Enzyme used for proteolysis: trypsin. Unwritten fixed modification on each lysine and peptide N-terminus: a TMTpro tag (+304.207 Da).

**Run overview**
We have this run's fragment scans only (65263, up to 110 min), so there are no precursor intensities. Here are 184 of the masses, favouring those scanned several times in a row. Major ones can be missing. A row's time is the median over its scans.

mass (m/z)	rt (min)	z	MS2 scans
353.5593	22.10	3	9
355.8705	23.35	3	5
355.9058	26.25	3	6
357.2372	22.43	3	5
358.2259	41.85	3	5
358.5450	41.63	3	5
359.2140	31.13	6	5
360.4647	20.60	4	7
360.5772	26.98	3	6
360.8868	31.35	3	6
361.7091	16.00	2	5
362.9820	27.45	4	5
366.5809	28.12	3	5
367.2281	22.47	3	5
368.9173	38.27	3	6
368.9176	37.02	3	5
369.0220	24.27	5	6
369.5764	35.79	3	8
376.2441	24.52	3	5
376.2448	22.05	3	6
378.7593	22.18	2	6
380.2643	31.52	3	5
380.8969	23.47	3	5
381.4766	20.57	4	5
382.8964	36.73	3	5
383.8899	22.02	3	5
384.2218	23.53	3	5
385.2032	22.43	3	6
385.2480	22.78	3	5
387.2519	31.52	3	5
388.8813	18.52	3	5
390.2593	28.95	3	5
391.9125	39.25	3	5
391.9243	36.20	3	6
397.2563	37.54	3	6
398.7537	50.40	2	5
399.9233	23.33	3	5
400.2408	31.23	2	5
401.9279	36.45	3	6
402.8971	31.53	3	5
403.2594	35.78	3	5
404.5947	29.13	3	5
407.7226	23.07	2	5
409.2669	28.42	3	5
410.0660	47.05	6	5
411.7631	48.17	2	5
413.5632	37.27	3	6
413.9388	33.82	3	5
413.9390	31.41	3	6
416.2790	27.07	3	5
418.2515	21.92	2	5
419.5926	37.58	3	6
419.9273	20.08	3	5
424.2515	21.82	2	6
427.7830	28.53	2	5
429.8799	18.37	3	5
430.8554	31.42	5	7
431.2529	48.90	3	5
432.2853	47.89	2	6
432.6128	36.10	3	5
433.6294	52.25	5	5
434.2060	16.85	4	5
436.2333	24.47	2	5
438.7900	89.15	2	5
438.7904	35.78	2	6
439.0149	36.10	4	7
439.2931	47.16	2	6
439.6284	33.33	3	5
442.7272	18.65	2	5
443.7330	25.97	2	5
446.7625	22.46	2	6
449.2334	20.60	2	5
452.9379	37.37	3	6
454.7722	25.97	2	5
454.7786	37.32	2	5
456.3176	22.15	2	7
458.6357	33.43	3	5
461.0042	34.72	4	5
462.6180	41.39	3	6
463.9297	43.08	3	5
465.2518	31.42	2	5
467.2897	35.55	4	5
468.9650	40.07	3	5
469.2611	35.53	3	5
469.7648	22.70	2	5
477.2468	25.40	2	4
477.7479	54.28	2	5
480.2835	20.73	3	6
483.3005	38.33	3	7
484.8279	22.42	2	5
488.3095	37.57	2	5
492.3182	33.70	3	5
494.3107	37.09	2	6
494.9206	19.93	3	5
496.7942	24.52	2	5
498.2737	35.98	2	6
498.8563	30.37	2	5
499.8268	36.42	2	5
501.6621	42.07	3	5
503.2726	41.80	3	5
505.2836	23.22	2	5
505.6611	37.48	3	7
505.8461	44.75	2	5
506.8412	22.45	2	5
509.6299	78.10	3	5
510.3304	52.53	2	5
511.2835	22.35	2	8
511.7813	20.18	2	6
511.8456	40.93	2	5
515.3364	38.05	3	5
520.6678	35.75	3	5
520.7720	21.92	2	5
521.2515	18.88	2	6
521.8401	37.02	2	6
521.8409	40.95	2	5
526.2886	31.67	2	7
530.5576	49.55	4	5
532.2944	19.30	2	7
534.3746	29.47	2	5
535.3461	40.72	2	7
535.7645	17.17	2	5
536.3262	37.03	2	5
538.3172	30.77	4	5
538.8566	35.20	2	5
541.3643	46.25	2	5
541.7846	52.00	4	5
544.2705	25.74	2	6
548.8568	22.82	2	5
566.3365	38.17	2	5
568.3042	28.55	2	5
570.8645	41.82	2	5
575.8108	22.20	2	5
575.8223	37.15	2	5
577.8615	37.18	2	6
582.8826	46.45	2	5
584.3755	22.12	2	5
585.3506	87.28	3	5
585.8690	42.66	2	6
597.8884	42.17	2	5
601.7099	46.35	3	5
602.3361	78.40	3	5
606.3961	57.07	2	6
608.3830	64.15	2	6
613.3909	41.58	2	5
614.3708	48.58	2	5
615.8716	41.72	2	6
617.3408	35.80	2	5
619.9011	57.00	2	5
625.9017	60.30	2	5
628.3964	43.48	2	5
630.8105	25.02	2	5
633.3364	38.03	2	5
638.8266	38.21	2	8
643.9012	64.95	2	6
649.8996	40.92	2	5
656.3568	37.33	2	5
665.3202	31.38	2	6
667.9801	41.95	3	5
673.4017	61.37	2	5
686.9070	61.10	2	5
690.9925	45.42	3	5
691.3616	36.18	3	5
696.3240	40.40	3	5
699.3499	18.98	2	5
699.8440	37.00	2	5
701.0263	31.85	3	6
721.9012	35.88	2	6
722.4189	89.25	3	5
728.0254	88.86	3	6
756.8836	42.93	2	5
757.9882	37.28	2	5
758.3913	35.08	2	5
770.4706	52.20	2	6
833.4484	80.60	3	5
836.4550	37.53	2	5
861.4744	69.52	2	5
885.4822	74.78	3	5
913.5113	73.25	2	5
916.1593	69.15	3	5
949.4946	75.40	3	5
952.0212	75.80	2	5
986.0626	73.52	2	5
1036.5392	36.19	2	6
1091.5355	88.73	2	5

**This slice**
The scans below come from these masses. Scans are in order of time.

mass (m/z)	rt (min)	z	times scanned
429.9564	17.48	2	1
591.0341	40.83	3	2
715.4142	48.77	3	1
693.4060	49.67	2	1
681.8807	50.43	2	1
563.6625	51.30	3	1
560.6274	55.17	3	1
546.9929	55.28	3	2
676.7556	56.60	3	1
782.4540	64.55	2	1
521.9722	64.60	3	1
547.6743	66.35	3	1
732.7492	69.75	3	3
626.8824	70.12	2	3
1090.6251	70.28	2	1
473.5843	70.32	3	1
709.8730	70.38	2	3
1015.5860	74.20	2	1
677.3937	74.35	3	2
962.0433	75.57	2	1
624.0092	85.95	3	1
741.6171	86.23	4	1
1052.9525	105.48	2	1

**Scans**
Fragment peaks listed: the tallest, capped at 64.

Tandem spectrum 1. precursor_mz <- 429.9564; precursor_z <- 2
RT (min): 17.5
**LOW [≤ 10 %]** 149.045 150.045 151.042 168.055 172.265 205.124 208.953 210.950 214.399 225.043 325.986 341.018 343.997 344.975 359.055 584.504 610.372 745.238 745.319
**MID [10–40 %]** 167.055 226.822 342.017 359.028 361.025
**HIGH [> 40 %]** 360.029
Fragment ions: no ion series assigned
Call: unidentified

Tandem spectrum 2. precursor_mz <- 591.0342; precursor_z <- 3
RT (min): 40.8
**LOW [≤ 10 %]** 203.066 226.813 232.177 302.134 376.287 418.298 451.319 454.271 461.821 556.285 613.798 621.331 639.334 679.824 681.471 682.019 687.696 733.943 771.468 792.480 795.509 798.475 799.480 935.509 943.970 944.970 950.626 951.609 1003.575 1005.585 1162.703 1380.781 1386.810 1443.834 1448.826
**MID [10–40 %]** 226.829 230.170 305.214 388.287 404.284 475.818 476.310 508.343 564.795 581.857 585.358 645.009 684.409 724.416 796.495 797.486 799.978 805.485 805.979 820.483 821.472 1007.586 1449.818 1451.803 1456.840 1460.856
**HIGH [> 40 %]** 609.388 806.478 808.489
Fragment ions: no ion series assigned
Call: unassigned

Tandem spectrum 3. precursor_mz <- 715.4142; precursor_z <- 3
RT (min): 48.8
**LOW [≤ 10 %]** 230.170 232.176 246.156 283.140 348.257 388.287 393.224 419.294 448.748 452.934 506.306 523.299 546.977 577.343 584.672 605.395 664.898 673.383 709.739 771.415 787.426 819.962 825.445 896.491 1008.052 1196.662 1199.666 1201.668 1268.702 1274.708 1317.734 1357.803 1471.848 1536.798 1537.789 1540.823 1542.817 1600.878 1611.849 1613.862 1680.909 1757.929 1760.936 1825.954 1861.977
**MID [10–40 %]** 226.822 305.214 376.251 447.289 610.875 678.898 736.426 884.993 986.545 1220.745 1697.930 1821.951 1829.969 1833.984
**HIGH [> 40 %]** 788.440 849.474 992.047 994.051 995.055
Fragment ions: 246.156 is y2+, 393.224 is y3+, 506.306 is y4+, 577.343 is y5+, 788.440 is y7+, 1220.745 is y8+, 610.875 is y8++, 1357.803 is y9+, 1471.848 is y11+, 736.426 is y11++, 1600.878 is y12+, 1697.930 is y13+, 849.474 is y13++, 884.993 is y14++, 376.251 is b1+, 447.289 is b2+, 673.383 is b4+, 787.426 is b6+, 678.898 is b8++, 819.962 is b11++, 771.415 is y7-NH3+, 1680.909 is y13-NH3+, 348.257 is a1+, 419.294 is a2+, 709.739 is prec-NH3+++, 283.140 is PNA internal, 305.214 is whole tag
Call: AAPEGGHKPNALFAR (confidence 0.99)

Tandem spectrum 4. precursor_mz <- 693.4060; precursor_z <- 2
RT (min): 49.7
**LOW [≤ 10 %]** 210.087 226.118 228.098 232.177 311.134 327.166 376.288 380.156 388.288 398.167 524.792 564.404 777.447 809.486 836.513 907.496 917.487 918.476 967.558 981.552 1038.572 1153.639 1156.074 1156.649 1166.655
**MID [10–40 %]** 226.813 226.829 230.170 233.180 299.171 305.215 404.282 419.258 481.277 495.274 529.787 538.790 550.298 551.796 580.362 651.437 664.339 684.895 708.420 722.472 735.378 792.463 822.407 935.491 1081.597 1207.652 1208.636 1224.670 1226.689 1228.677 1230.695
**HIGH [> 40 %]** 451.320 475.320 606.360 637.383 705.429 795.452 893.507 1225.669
Fragment ions: 451.320 is y1+, 564.404 is y2+, 651.437 is y3+, 722.472 is y4+, 836.513 is y5+, 967.558 is y6+, 419.258 is b1+, 550.298 is b2+, 664.339 is b3+, 735.378 is b4+, 822.407 is b5+, 935.491 is b6+, 917.487 is b6-H2O+, 918.476 is b6-NH3+, 907.496 is a6+, 684.895 is prec-NH3++, 305.215 is whole tag
Call: NMNASLK (confidence 0.99)

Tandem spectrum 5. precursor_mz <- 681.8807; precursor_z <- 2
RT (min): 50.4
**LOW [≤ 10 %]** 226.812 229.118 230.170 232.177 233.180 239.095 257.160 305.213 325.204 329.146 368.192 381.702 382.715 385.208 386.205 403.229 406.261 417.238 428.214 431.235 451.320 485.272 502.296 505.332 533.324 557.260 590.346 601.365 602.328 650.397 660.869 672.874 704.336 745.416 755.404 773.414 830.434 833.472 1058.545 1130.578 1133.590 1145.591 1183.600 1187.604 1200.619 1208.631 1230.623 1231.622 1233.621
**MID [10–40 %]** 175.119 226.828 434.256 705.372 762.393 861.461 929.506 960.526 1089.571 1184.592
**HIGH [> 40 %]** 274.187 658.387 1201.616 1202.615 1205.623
Fragment ions: 175.119 is y1+, 274.187 is y2+, 403.229 is y3+, 502.296 is y4+, 601.365 is y5+, 658.387 is y6+, 773.414 is y7+, 830.434 is y8+, 929.506 is y9+, 434.256 is b1+, 533.324 is b2+, 590.346 is b3+, 705.372 is b4+, 762.393 is b5+, 861.461 is b6+, 960.526 is b7+, 1089.571 is b8+, 257.160 is y2-NH3+, 386.205 is y3-NH3+, 485.272 is y4-NH3+, 755.404 is y7-H2O+, 406.261 is a1+, 505.332 is a2+, 833.472 is a6+, 672.874 is prec-H2O++, 229.118 is VE internal, 329.146 is VGDG internal, 385.208 is GVVE internal, 305.213 is whole tag
Call: EVGDGVVEVR (confidence 0.99)

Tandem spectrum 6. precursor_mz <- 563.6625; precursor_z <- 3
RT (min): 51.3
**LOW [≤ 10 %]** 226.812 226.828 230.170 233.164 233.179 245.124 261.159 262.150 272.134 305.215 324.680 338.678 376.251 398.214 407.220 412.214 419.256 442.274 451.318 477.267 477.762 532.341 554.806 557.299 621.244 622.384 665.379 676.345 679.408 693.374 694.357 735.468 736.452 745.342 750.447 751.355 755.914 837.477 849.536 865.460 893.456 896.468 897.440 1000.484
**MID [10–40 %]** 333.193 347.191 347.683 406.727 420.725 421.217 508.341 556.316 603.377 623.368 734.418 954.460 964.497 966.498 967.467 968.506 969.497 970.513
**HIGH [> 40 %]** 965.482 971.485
Fragment ions: 451.318 is y1+, 508.341 is y2+, 623.368 is y3+, 736.452 is y4+, 849.536 is y5+, 442.274 is b1+, 556.316 is b2+, 693.374 is b3+, 347.191 is b3++, 420.725 is b4++, 477.267 is b5++, 676.345 is b3-NH3+, 338.678 is b3-NH3++, 412.214 is b4-NH3++, 665.379 is a3+, 305.215 is whole tag
Call: HNHFLLN(deam)GK (confidence 0.98)

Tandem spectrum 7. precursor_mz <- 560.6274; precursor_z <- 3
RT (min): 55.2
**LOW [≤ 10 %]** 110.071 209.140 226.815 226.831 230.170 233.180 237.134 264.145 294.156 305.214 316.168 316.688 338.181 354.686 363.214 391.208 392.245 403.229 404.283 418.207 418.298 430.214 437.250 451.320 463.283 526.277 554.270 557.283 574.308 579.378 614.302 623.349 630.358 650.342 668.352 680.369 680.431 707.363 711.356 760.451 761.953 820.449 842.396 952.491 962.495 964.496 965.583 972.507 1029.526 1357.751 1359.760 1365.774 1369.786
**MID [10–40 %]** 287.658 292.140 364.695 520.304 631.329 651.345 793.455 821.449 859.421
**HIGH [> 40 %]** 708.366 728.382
Fragment ions: 338.181 is y2+, 437.250 is y3+, 574.308 is y4+, 287.658 is y4++, 631.329 is y5+, 316.168 is y5++, 728.382 is y6+, 364.695 is y6++, 859.421 is y7+, 430.214 is y7++, 972.507 is y8+, 1029.526 is y9+, 392.245 is b1+, 463.283 is b2+, 520.304 is b3+, 651.345 is b4+, 708.366 is b5+, 821.449 is b6+, 952.491 is b7+, 557.283 is y4-NH3+, 614.302 is y5-NH3+, 711.356 is y6-NH3+, 842.396 is y7-NH3+, 623.349 is a4+, 680.369 is a5+, 793.455 is a6+, 209.140 is HV-CO internal, 237.134 is HV internal, 292.140 is PGH internal, 294.156 is GHV internal, 391.208 is PGHV internal, 554.270 is PGHVY internal, 110.071 is immonium H, 305.214 is whole tag
Call: SAGMGLMPGHVYR (confidence 0.99)

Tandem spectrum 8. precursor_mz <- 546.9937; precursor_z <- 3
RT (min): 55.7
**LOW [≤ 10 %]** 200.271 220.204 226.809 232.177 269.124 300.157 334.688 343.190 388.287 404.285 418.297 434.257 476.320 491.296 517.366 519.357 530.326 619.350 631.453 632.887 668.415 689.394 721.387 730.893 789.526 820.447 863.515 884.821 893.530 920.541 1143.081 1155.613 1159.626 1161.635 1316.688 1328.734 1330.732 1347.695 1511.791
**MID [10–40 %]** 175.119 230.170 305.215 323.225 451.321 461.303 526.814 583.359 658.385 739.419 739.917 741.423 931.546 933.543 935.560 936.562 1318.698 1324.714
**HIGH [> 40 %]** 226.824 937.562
Fragment ions: no ion series assigned
Call: none found

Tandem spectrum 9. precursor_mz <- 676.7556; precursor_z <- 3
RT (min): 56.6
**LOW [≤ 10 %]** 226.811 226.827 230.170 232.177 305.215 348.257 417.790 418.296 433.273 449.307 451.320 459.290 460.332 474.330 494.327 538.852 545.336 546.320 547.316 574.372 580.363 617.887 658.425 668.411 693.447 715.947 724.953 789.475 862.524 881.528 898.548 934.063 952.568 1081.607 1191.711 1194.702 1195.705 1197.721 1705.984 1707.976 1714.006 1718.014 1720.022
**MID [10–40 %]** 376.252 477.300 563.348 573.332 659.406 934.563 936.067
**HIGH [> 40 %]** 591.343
Fragment ions: 451.320 is y1+, 580.363 is y2+, 693.447 is y3+, 881.528 is y5+, 952.568 is y6+, 1081.607 is y7+, 1194.702 is y8+, 417.790 is b2++, 474.330 is b3++, 538.852 is b4++, 574.372 is b5++, 617.887 is b6++, 668.411 is b7++, 724.953 is b8++, 789.475 is b9++, 934.563 is y6-H2O+, 659.406 is b7-H2O++, 715.947 is b8-H2O++, 305.215 is whole tag, 1195.705 is y8+ 13C
Call: PKIEASTIEK (confidence 0.99)

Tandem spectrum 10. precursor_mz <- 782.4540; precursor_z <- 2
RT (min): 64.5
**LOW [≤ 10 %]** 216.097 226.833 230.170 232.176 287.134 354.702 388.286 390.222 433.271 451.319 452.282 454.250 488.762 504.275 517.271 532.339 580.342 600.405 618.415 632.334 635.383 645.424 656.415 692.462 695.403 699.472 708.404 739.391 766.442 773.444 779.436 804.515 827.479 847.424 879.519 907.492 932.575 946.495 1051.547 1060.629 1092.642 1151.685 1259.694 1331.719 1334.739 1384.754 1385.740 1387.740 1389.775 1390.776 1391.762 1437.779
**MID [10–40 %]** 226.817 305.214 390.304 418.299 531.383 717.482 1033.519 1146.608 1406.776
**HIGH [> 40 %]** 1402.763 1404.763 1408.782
Fragment ions: 504.275 is y4+, 632.334 is y5+, 847.424 is y7+, 946.495 is y8+, 1033.519 is y9+, 517.271 is y9++, 1146.608 is y10+, 418.299 is b1+, 531.383 is b2+, 618.415 is b3+, 717.482 is b4+, 804.515 is b5+, 932.575 is b6+, 1060.629 is b7+, 1389.775 is b10+, 287.134 is y2-NH3+, 600.405 is b3-H2O+, 699.472 is b4-H2O+, 390.304 is a1+, 773.444 is prec-H2O++, 305.214 is whole tag, 1390.776 is b10+ 13C
Call: ILSVSQQSLER (confidence 0.99)

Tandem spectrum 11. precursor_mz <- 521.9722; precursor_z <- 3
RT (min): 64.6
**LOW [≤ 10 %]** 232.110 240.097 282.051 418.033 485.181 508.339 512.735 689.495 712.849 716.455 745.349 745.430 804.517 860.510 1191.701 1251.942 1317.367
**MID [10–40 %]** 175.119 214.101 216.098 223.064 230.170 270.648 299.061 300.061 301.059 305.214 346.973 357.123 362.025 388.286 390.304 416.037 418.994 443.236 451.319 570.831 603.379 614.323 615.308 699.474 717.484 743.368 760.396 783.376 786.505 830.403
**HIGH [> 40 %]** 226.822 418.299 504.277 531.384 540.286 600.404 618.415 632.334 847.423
Same neutral mass as scan 10, at another charge and at about the same time. Recurring here: that scan's b1+, b2+, b3+, b4+, b5+, y4+, y5+ and y7+.
Fragment ions: 175.119 is y1+, 504.277 is y4+, 632.334 is y5+, 760.396 is y6+, 847.423 is y7+, 418.299 is b1+, 531.384 is b2+, 618.415 is b3+, 717.484 is b4+, 804.517 is b5+, 614.323 is y5-H2O+, 615.308 is y5-NH3+, 743.368 is y6-NH3+, 830.403 is y7-NH3+, 600.404 is b3-H2O+, 699.474 is b4-H2O+, 786.505 is b5-H2O+, 390.304 is a1+, 216.098 is SQ internal, 305.214 is whole tag
Call: ILSVSQQSLER (confidence 0.99)

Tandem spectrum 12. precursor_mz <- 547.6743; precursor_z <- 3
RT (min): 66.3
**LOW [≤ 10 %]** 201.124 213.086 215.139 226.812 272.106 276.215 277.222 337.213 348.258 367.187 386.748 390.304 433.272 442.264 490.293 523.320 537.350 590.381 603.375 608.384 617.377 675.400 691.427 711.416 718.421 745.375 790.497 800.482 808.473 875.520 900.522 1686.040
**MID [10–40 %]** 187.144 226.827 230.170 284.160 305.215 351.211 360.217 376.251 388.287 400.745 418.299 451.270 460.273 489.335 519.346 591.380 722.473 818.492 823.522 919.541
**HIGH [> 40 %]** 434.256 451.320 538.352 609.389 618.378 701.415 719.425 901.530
Fragment ions: 451.320 is y1+, 538.352 is y2+, 609.389 is y3+, 722.473 is y4+, 823.522 is y5+, 376.251 is b1+, 489.335 is b2+, 618.378 is b3+, 719.425 is b4+, 818.492 is b5+, 919.541 is b6+, 591.380 is y3-H2O+, 701.415 is b4-H2O+, 800.482 is b5-H2O+, 901.530 is b6-H2O+, 348.258 is a1+, 590.381 is a3+, 691.427 is a4+, 790.497 is a5+, 187.144 is TI-CO internal, 201.124 is TV internal, 215.139 is TI internal, 305.215 is whole tag
Call: ALETVTIASK (confidence 0.99)

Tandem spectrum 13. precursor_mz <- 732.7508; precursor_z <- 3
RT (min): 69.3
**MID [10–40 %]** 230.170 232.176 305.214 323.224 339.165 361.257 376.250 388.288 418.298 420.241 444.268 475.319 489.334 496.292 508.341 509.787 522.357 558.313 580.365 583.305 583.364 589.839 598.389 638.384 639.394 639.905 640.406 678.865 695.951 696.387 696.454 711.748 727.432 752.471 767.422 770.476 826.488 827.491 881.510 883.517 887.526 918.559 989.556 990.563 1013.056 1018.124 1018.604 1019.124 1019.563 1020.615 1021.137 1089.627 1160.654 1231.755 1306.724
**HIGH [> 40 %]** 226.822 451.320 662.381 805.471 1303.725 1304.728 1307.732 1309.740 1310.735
Fragment ions: 451.320 is y1+, 580.365 is y2+, 727.432 is y3+, 589.839 is y7++, 887.526 is b5+, 444.268 is b5++, 509.787 is b6++, 558.313 is b7++, 678.865 is b9++, 1160.654 is y7-H2O+, 640.406 is b3-NH3+, 305.214 is whole tag
Call: RVPETMPP(ox)QLFEK (confidence 0.65)

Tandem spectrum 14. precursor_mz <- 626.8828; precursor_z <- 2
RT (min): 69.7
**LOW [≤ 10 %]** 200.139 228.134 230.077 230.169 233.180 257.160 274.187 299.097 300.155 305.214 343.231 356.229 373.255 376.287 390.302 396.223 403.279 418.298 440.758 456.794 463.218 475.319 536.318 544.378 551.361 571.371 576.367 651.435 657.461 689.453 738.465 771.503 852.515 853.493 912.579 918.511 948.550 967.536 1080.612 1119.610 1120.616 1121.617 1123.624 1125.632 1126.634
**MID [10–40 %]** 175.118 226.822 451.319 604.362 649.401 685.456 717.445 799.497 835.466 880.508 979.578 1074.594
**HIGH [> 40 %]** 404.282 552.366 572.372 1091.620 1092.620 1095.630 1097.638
Fragment ions: 175.118 is y1+, 274.187 is y2+, 373.255 is y3+, 536.318 is y4+, 649.401 is y5+, 835.466 is y7+, 418.298 is b1+, 475.319 is b2+, 604.362 is b3+, 717.445 is b4+, 880.508 is b5+, 979.578 is b6+, 257.160 is y2-NH3+, 356.229 is y3-NH3+, 390.302 is a1+, 576.367 is a3+, 689.453 is a4+, 852.515 is a5+, 300.155 is GEI internal, 463.218 is GEIY internal, 305.214 is whole tag
Call: LGEIYVVR (confidence 0.99)

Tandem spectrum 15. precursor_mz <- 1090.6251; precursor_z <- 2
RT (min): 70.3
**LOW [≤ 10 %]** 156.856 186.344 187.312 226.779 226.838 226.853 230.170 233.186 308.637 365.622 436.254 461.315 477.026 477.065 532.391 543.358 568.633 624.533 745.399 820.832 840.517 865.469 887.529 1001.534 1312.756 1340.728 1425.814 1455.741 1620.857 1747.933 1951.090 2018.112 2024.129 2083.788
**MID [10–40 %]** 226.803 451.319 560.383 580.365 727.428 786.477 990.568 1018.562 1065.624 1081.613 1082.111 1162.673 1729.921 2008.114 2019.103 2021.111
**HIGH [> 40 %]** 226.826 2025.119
Fragment ions: 451.319 is y1+, 580.365 is y2+, 727.428 is y3+, 840.517 is y4+, 1065.624 is y6+, 1162.673 is y7+, 1620.857 is y11+, 461.315 is b1+, 560.383 is b2+, 786.477 is b4+, 887.529 is b5+, 1018.562 is b6+, 1340.728 is b9+, 1729.921 is b12+, 865.469 is b12++, 543.358 is b2-NH3+, 1001.534 is b6-NH3+, 532.391 is a2+, 990.568 is a6+, 1081.613 is prec-H2O++, 1082.111 is prec-NH3++, 436.254 is PPQL internal
Call: RVPETMPPQLFEK (confidence 0.99)

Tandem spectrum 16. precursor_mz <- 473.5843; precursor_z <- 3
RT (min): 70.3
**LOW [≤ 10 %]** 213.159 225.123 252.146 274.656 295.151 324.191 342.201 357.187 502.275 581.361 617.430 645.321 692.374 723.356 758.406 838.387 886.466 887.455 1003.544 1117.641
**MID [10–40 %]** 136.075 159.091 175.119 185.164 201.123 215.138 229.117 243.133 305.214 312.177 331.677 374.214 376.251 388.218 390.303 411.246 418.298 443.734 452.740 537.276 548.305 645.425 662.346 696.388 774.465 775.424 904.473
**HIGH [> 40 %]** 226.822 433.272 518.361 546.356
Fragment ions: 175.119 is y1+, 374.214 is y3+, 537.276 is y4+, 723.356 is y5+, 838.387 is y6+, 418.298 is b1+, 581.361 is b2+, 696.388 is b3+, 357.187 is y3-NH3+, 390.303 is a1+, 136.075 is immonium Y, 159.091 is immonium W, 305.214 is whole tag
Call: IYDWYQAR (confidence 0.99)
Probable second peptide in the scan: AGLVELVEINHVHR, charge 4, m/z 473.28; its peaks: 312.177 is y2+, 411.246 is y3+, 433.272 is b2+, 546.356 is b3+, 548.305 is y4+, 645.425 is b4+, 662.346 is y5+, 774.465 is b5+, 904.473 is y7+, 1003.544 is y8+

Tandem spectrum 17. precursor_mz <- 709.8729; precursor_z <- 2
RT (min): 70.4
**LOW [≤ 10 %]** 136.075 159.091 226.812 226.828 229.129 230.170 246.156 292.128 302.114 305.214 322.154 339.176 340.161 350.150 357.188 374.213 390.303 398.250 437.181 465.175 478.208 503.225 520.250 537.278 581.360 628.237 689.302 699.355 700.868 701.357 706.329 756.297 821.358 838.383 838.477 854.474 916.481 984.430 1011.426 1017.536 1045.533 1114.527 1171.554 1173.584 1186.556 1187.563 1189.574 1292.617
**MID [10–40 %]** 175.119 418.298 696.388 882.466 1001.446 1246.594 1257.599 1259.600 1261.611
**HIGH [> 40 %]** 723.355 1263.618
The same neutral mass as scan 16, at another charge and at about the same time. Shared peaks include scan 16's b1+, b2+, b3+, y1+, y3+, y4+, y5+ and y6+.
Fragment ions: 175.119 is y1+, 246.156 is y2+, 374.213 is y3+, 537.278 is y4+, 723.355 is y5+, 838.383 is y6+, 1001.446 is y7+, 418.298 is b1+, 581.360 is b2+, 696.388 is b3+, 882.466 is b4+, 1045.533 is b5+, 1173.584 is b6+, 229.129 is y2-NH3+, 357.188 is y3-NH3+, 520.250 is y4-NH3+, 706.329 is y5-NH3+, 821.358 is y6-NH3+, 390.303 is a1+, 854.474 is a4+, 1017.536 is a5+, 700.868 is prec-H2O++, 701.357 is prec-NH3++, 292.128 is YQ internal, 302.114 is DW internal, 322.154 is WY-CO internal, 350.150 is WY internal, 465.175 is YDW internal, 478.208 is WYQ internal, 628.237 is YDWY internal, 136.075 is immonium Y, 159.091 is immonium W, 305.214 is whole tag
Call: IYDWYQAR (confidence 0.99)

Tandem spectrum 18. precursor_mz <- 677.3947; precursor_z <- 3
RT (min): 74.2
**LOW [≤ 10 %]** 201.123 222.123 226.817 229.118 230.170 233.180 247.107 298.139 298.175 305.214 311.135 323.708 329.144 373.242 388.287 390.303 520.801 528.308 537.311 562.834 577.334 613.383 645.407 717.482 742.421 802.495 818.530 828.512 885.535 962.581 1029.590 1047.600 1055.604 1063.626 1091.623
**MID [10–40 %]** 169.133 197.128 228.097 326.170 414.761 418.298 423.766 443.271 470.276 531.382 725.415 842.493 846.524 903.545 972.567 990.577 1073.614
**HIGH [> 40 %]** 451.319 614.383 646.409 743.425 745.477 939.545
Fragment ions: 451.319 is y1+, 614.383 is y2+, 743.425 is y3+, 842.493 is y4+, 939.545 is y5+, 470.276 is y5++, 520.801 is y6++, 418.298 is b1+, 531.382 is b2+, 646.409 is b3+, 745.477 is b4+, 846.524 is b5+, 903.545 is b6+, 990.577 is b7+, 1091.623 is b8+, 725.415 is y3-H2O+, 828.512 is b5-H2O+, 885.535 is b6-H2O+, 972.567 is b7-H2O+, 1073.614 is b8-H2O+, 390.303 is a1+, 717.482 is a4+, 818.530 is a5+, 962.581 is a7+, 1063.626 is a8+, 169.133 is PV-CO internal, 197.128 is PV internal, 201.123 is VT internal, 229.118 is ID internal, 298.175 is TPV internal, 326.170 is PVE internal, 305.214 is whole tag
Call: IIDVTGSTPVEYK (confidence 0.99)

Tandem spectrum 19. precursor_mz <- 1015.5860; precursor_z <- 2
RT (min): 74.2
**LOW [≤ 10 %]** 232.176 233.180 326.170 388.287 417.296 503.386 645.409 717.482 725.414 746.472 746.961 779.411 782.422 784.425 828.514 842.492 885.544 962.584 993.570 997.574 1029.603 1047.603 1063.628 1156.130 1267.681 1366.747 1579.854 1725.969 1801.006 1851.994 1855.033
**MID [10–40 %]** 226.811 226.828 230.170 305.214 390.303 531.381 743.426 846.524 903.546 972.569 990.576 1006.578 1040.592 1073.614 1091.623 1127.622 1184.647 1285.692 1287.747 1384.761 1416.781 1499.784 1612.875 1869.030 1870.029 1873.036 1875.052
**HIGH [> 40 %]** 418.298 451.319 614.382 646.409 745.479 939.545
Same neutral mass as scan 18, at another charge and at about the same time. Shared peaks include scan 18's b6+, b7+, b8+, y1+, y2+, y3+, y4+ and y5+.
Fragment ions: 451.319 is y1+, 614.382 is y2+, 743.426 is y3+, 842.492 is y4+, 939.545 is y5+, 1040.592 is y6+, 1127.622 is y7+, 1184.647 is y8+, 1285.692 is y9+, 1384.761 is y10+, 1499.784 is y11+, 1612.875 is y12+, 418.298 is b1+, 531.381 is b2+, 646.409 is b3+, 745.479 is b4+, 846.524 is b5+, 903.546 is b6+, 990.576 is b7+, 1091.623 is b8+, 1287.747 is b10+, 1416.781 is b11+, 1579.854 is b12+, 725.414 is y3-H2O+, 1267.681 is y9-H2O+, 1366.747 is y10-H2O+, 828.514 is b5-H2O+, 972.569 is b7-H2O+, 1073.614 is b8-H2O+, 390.303 is a1+, 503.386 is a2+, 717.482 is a4+, 962.584 is a7+, 1063.628 is a8+, 1006.578 is prec-H2O++, 326.170 is PVE internal, 305.214 is whole tag
Call: IIDVTGSTPVEYK (confidence 0.99)

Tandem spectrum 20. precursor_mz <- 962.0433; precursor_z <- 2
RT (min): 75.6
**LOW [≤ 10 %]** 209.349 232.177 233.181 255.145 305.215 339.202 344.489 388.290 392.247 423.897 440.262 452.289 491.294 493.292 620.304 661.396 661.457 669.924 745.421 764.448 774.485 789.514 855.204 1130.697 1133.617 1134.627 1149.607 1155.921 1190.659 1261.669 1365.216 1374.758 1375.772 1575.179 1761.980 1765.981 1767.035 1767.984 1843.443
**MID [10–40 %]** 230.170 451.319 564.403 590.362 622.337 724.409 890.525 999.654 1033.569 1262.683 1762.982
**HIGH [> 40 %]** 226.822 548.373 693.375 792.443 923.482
Fragment ions: 451.319 is y1+, 564.403 is y2+, 890.525 is y5+, 1149.607 is y8+, 1262.683 is y9+, 491.294 is b1+, 590.362 is b2+, 661.396 is b3+, 774.485 is b4+, 1033.569 is b7+, 305.215 is whole tag
Call: WVALSGDPNDIK (confidence 0.99)

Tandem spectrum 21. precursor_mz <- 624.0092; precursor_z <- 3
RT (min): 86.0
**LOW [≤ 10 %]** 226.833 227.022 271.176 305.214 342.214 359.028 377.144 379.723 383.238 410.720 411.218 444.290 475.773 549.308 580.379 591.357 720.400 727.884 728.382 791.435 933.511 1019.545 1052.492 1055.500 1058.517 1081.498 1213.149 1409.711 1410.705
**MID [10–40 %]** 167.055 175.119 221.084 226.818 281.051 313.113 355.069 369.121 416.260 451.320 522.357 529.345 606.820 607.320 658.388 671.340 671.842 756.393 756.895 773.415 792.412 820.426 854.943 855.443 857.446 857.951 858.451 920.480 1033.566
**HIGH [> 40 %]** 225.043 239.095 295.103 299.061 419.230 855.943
Fragment ions: 175.119 is y1+, 416.260 is y4+, 529.345 is y5+, 658.388 is y6+, 773.415 is y7+, 920.480 is y8+, 1033.566 is y9+, 1409.711 is y12+, 419.230 is b4++, 475.773 is b5++, 549.308 is b6++, 606.820 is b7++, 671.340 is b8++, 727.884 is b9++, 756.393 is b10++, 271.176 is y2-NH3+, 342.214 is y3-NH3+, 591.357 is b2-NH3+, 820.426 is b4-NH3+, 410.720 is b4-NH3++, 933.511 is b5-NH3+, 377.144 is FND internal, 305.214 is whole tag, 411.218 is b4-NH3++ 13C, 607.320 is b7++ 13C, 671.842 is b8++ 13C, 728.382 is b9++ 13C, 756.895 is b10++ 13C, 1410.705 is y12+ 13C
Call: RFNDIFDELGALR (confidence 0.99)

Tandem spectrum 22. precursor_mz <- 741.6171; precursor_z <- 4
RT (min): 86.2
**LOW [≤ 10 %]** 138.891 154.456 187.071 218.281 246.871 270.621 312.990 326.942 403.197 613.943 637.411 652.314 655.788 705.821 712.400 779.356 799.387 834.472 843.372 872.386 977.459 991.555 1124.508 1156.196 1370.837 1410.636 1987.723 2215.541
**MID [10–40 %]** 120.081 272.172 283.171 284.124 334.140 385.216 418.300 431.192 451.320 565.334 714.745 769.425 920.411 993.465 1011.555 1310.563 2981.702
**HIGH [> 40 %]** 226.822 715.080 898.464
Fragment ions: 272.172 is y2+, 652.314 is y5+, 799.387 is y6+, 993.465 is y8+, 1124.508 is y9+, 1310.563 is y11+, 655.788 is y11++, 843.372 is y14++, 920.411 is y16++, 613.943 is y16+++, 418.300 is b1+, 565.334 is b2+, 712.400 is b3+, 769.425 is b4+, 898.464 is b5+, 1011.555 is b6+, 834.472 is b5-CH4SO+, 187.071 is GE internal, 284.124 is PGE internal, 334.140 is FGE internal, 431.192 is PGEF internal, 120.081 is immonium F
Call: IM(ox)FGEILPGEFVGEMGHFNHEPR (confidence 0.99)

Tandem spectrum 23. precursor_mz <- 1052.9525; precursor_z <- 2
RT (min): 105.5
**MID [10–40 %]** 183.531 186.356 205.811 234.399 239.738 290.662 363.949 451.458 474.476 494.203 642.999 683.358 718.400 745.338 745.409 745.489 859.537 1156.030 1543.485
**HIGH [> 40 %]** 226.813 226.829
Fragment ions: no ion series assigned
Call: unknown

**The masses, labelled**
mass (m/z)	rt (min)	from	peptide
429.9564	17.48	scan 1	unknown
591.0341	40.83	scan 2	unknown
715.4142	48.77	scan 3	AAPEGGHKPNALFAR
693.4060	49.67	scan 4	NMNASLK
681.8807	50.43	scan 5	EVGDGVVEVR
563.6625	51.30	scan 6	HNHFLLN(deam)GK
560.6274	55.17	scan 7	SAGMGLMPGHVYR
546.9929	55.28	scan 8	unknown
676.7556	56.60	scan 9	PKIEASTIEK
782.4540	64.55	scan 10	ILSVSQQSLER
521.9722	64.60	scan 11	ILSVSQQSLER
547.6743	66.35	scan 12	ALETVTIASK
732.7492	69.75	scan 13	RVPETMPP(ox)QLFEK (uncertain)
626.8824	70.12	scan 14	LGEIYVVR
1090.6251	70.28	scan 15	RVPETMPPQLFEK
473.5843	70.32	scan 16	IYDWYQAR
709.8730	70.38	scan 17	IYDWYQAR
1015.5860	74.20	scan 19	IIDVTGSTPVEYK
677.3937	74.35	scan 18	IIDVTGSTPVEYK
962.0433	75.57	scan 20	WVALSGDPNDIK
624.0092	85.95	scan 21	RFNDIFDELGALR
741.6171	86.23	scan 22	IM(ox)FGEILPGEFVGEMGHFNHEPR
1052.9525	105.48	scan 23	unknown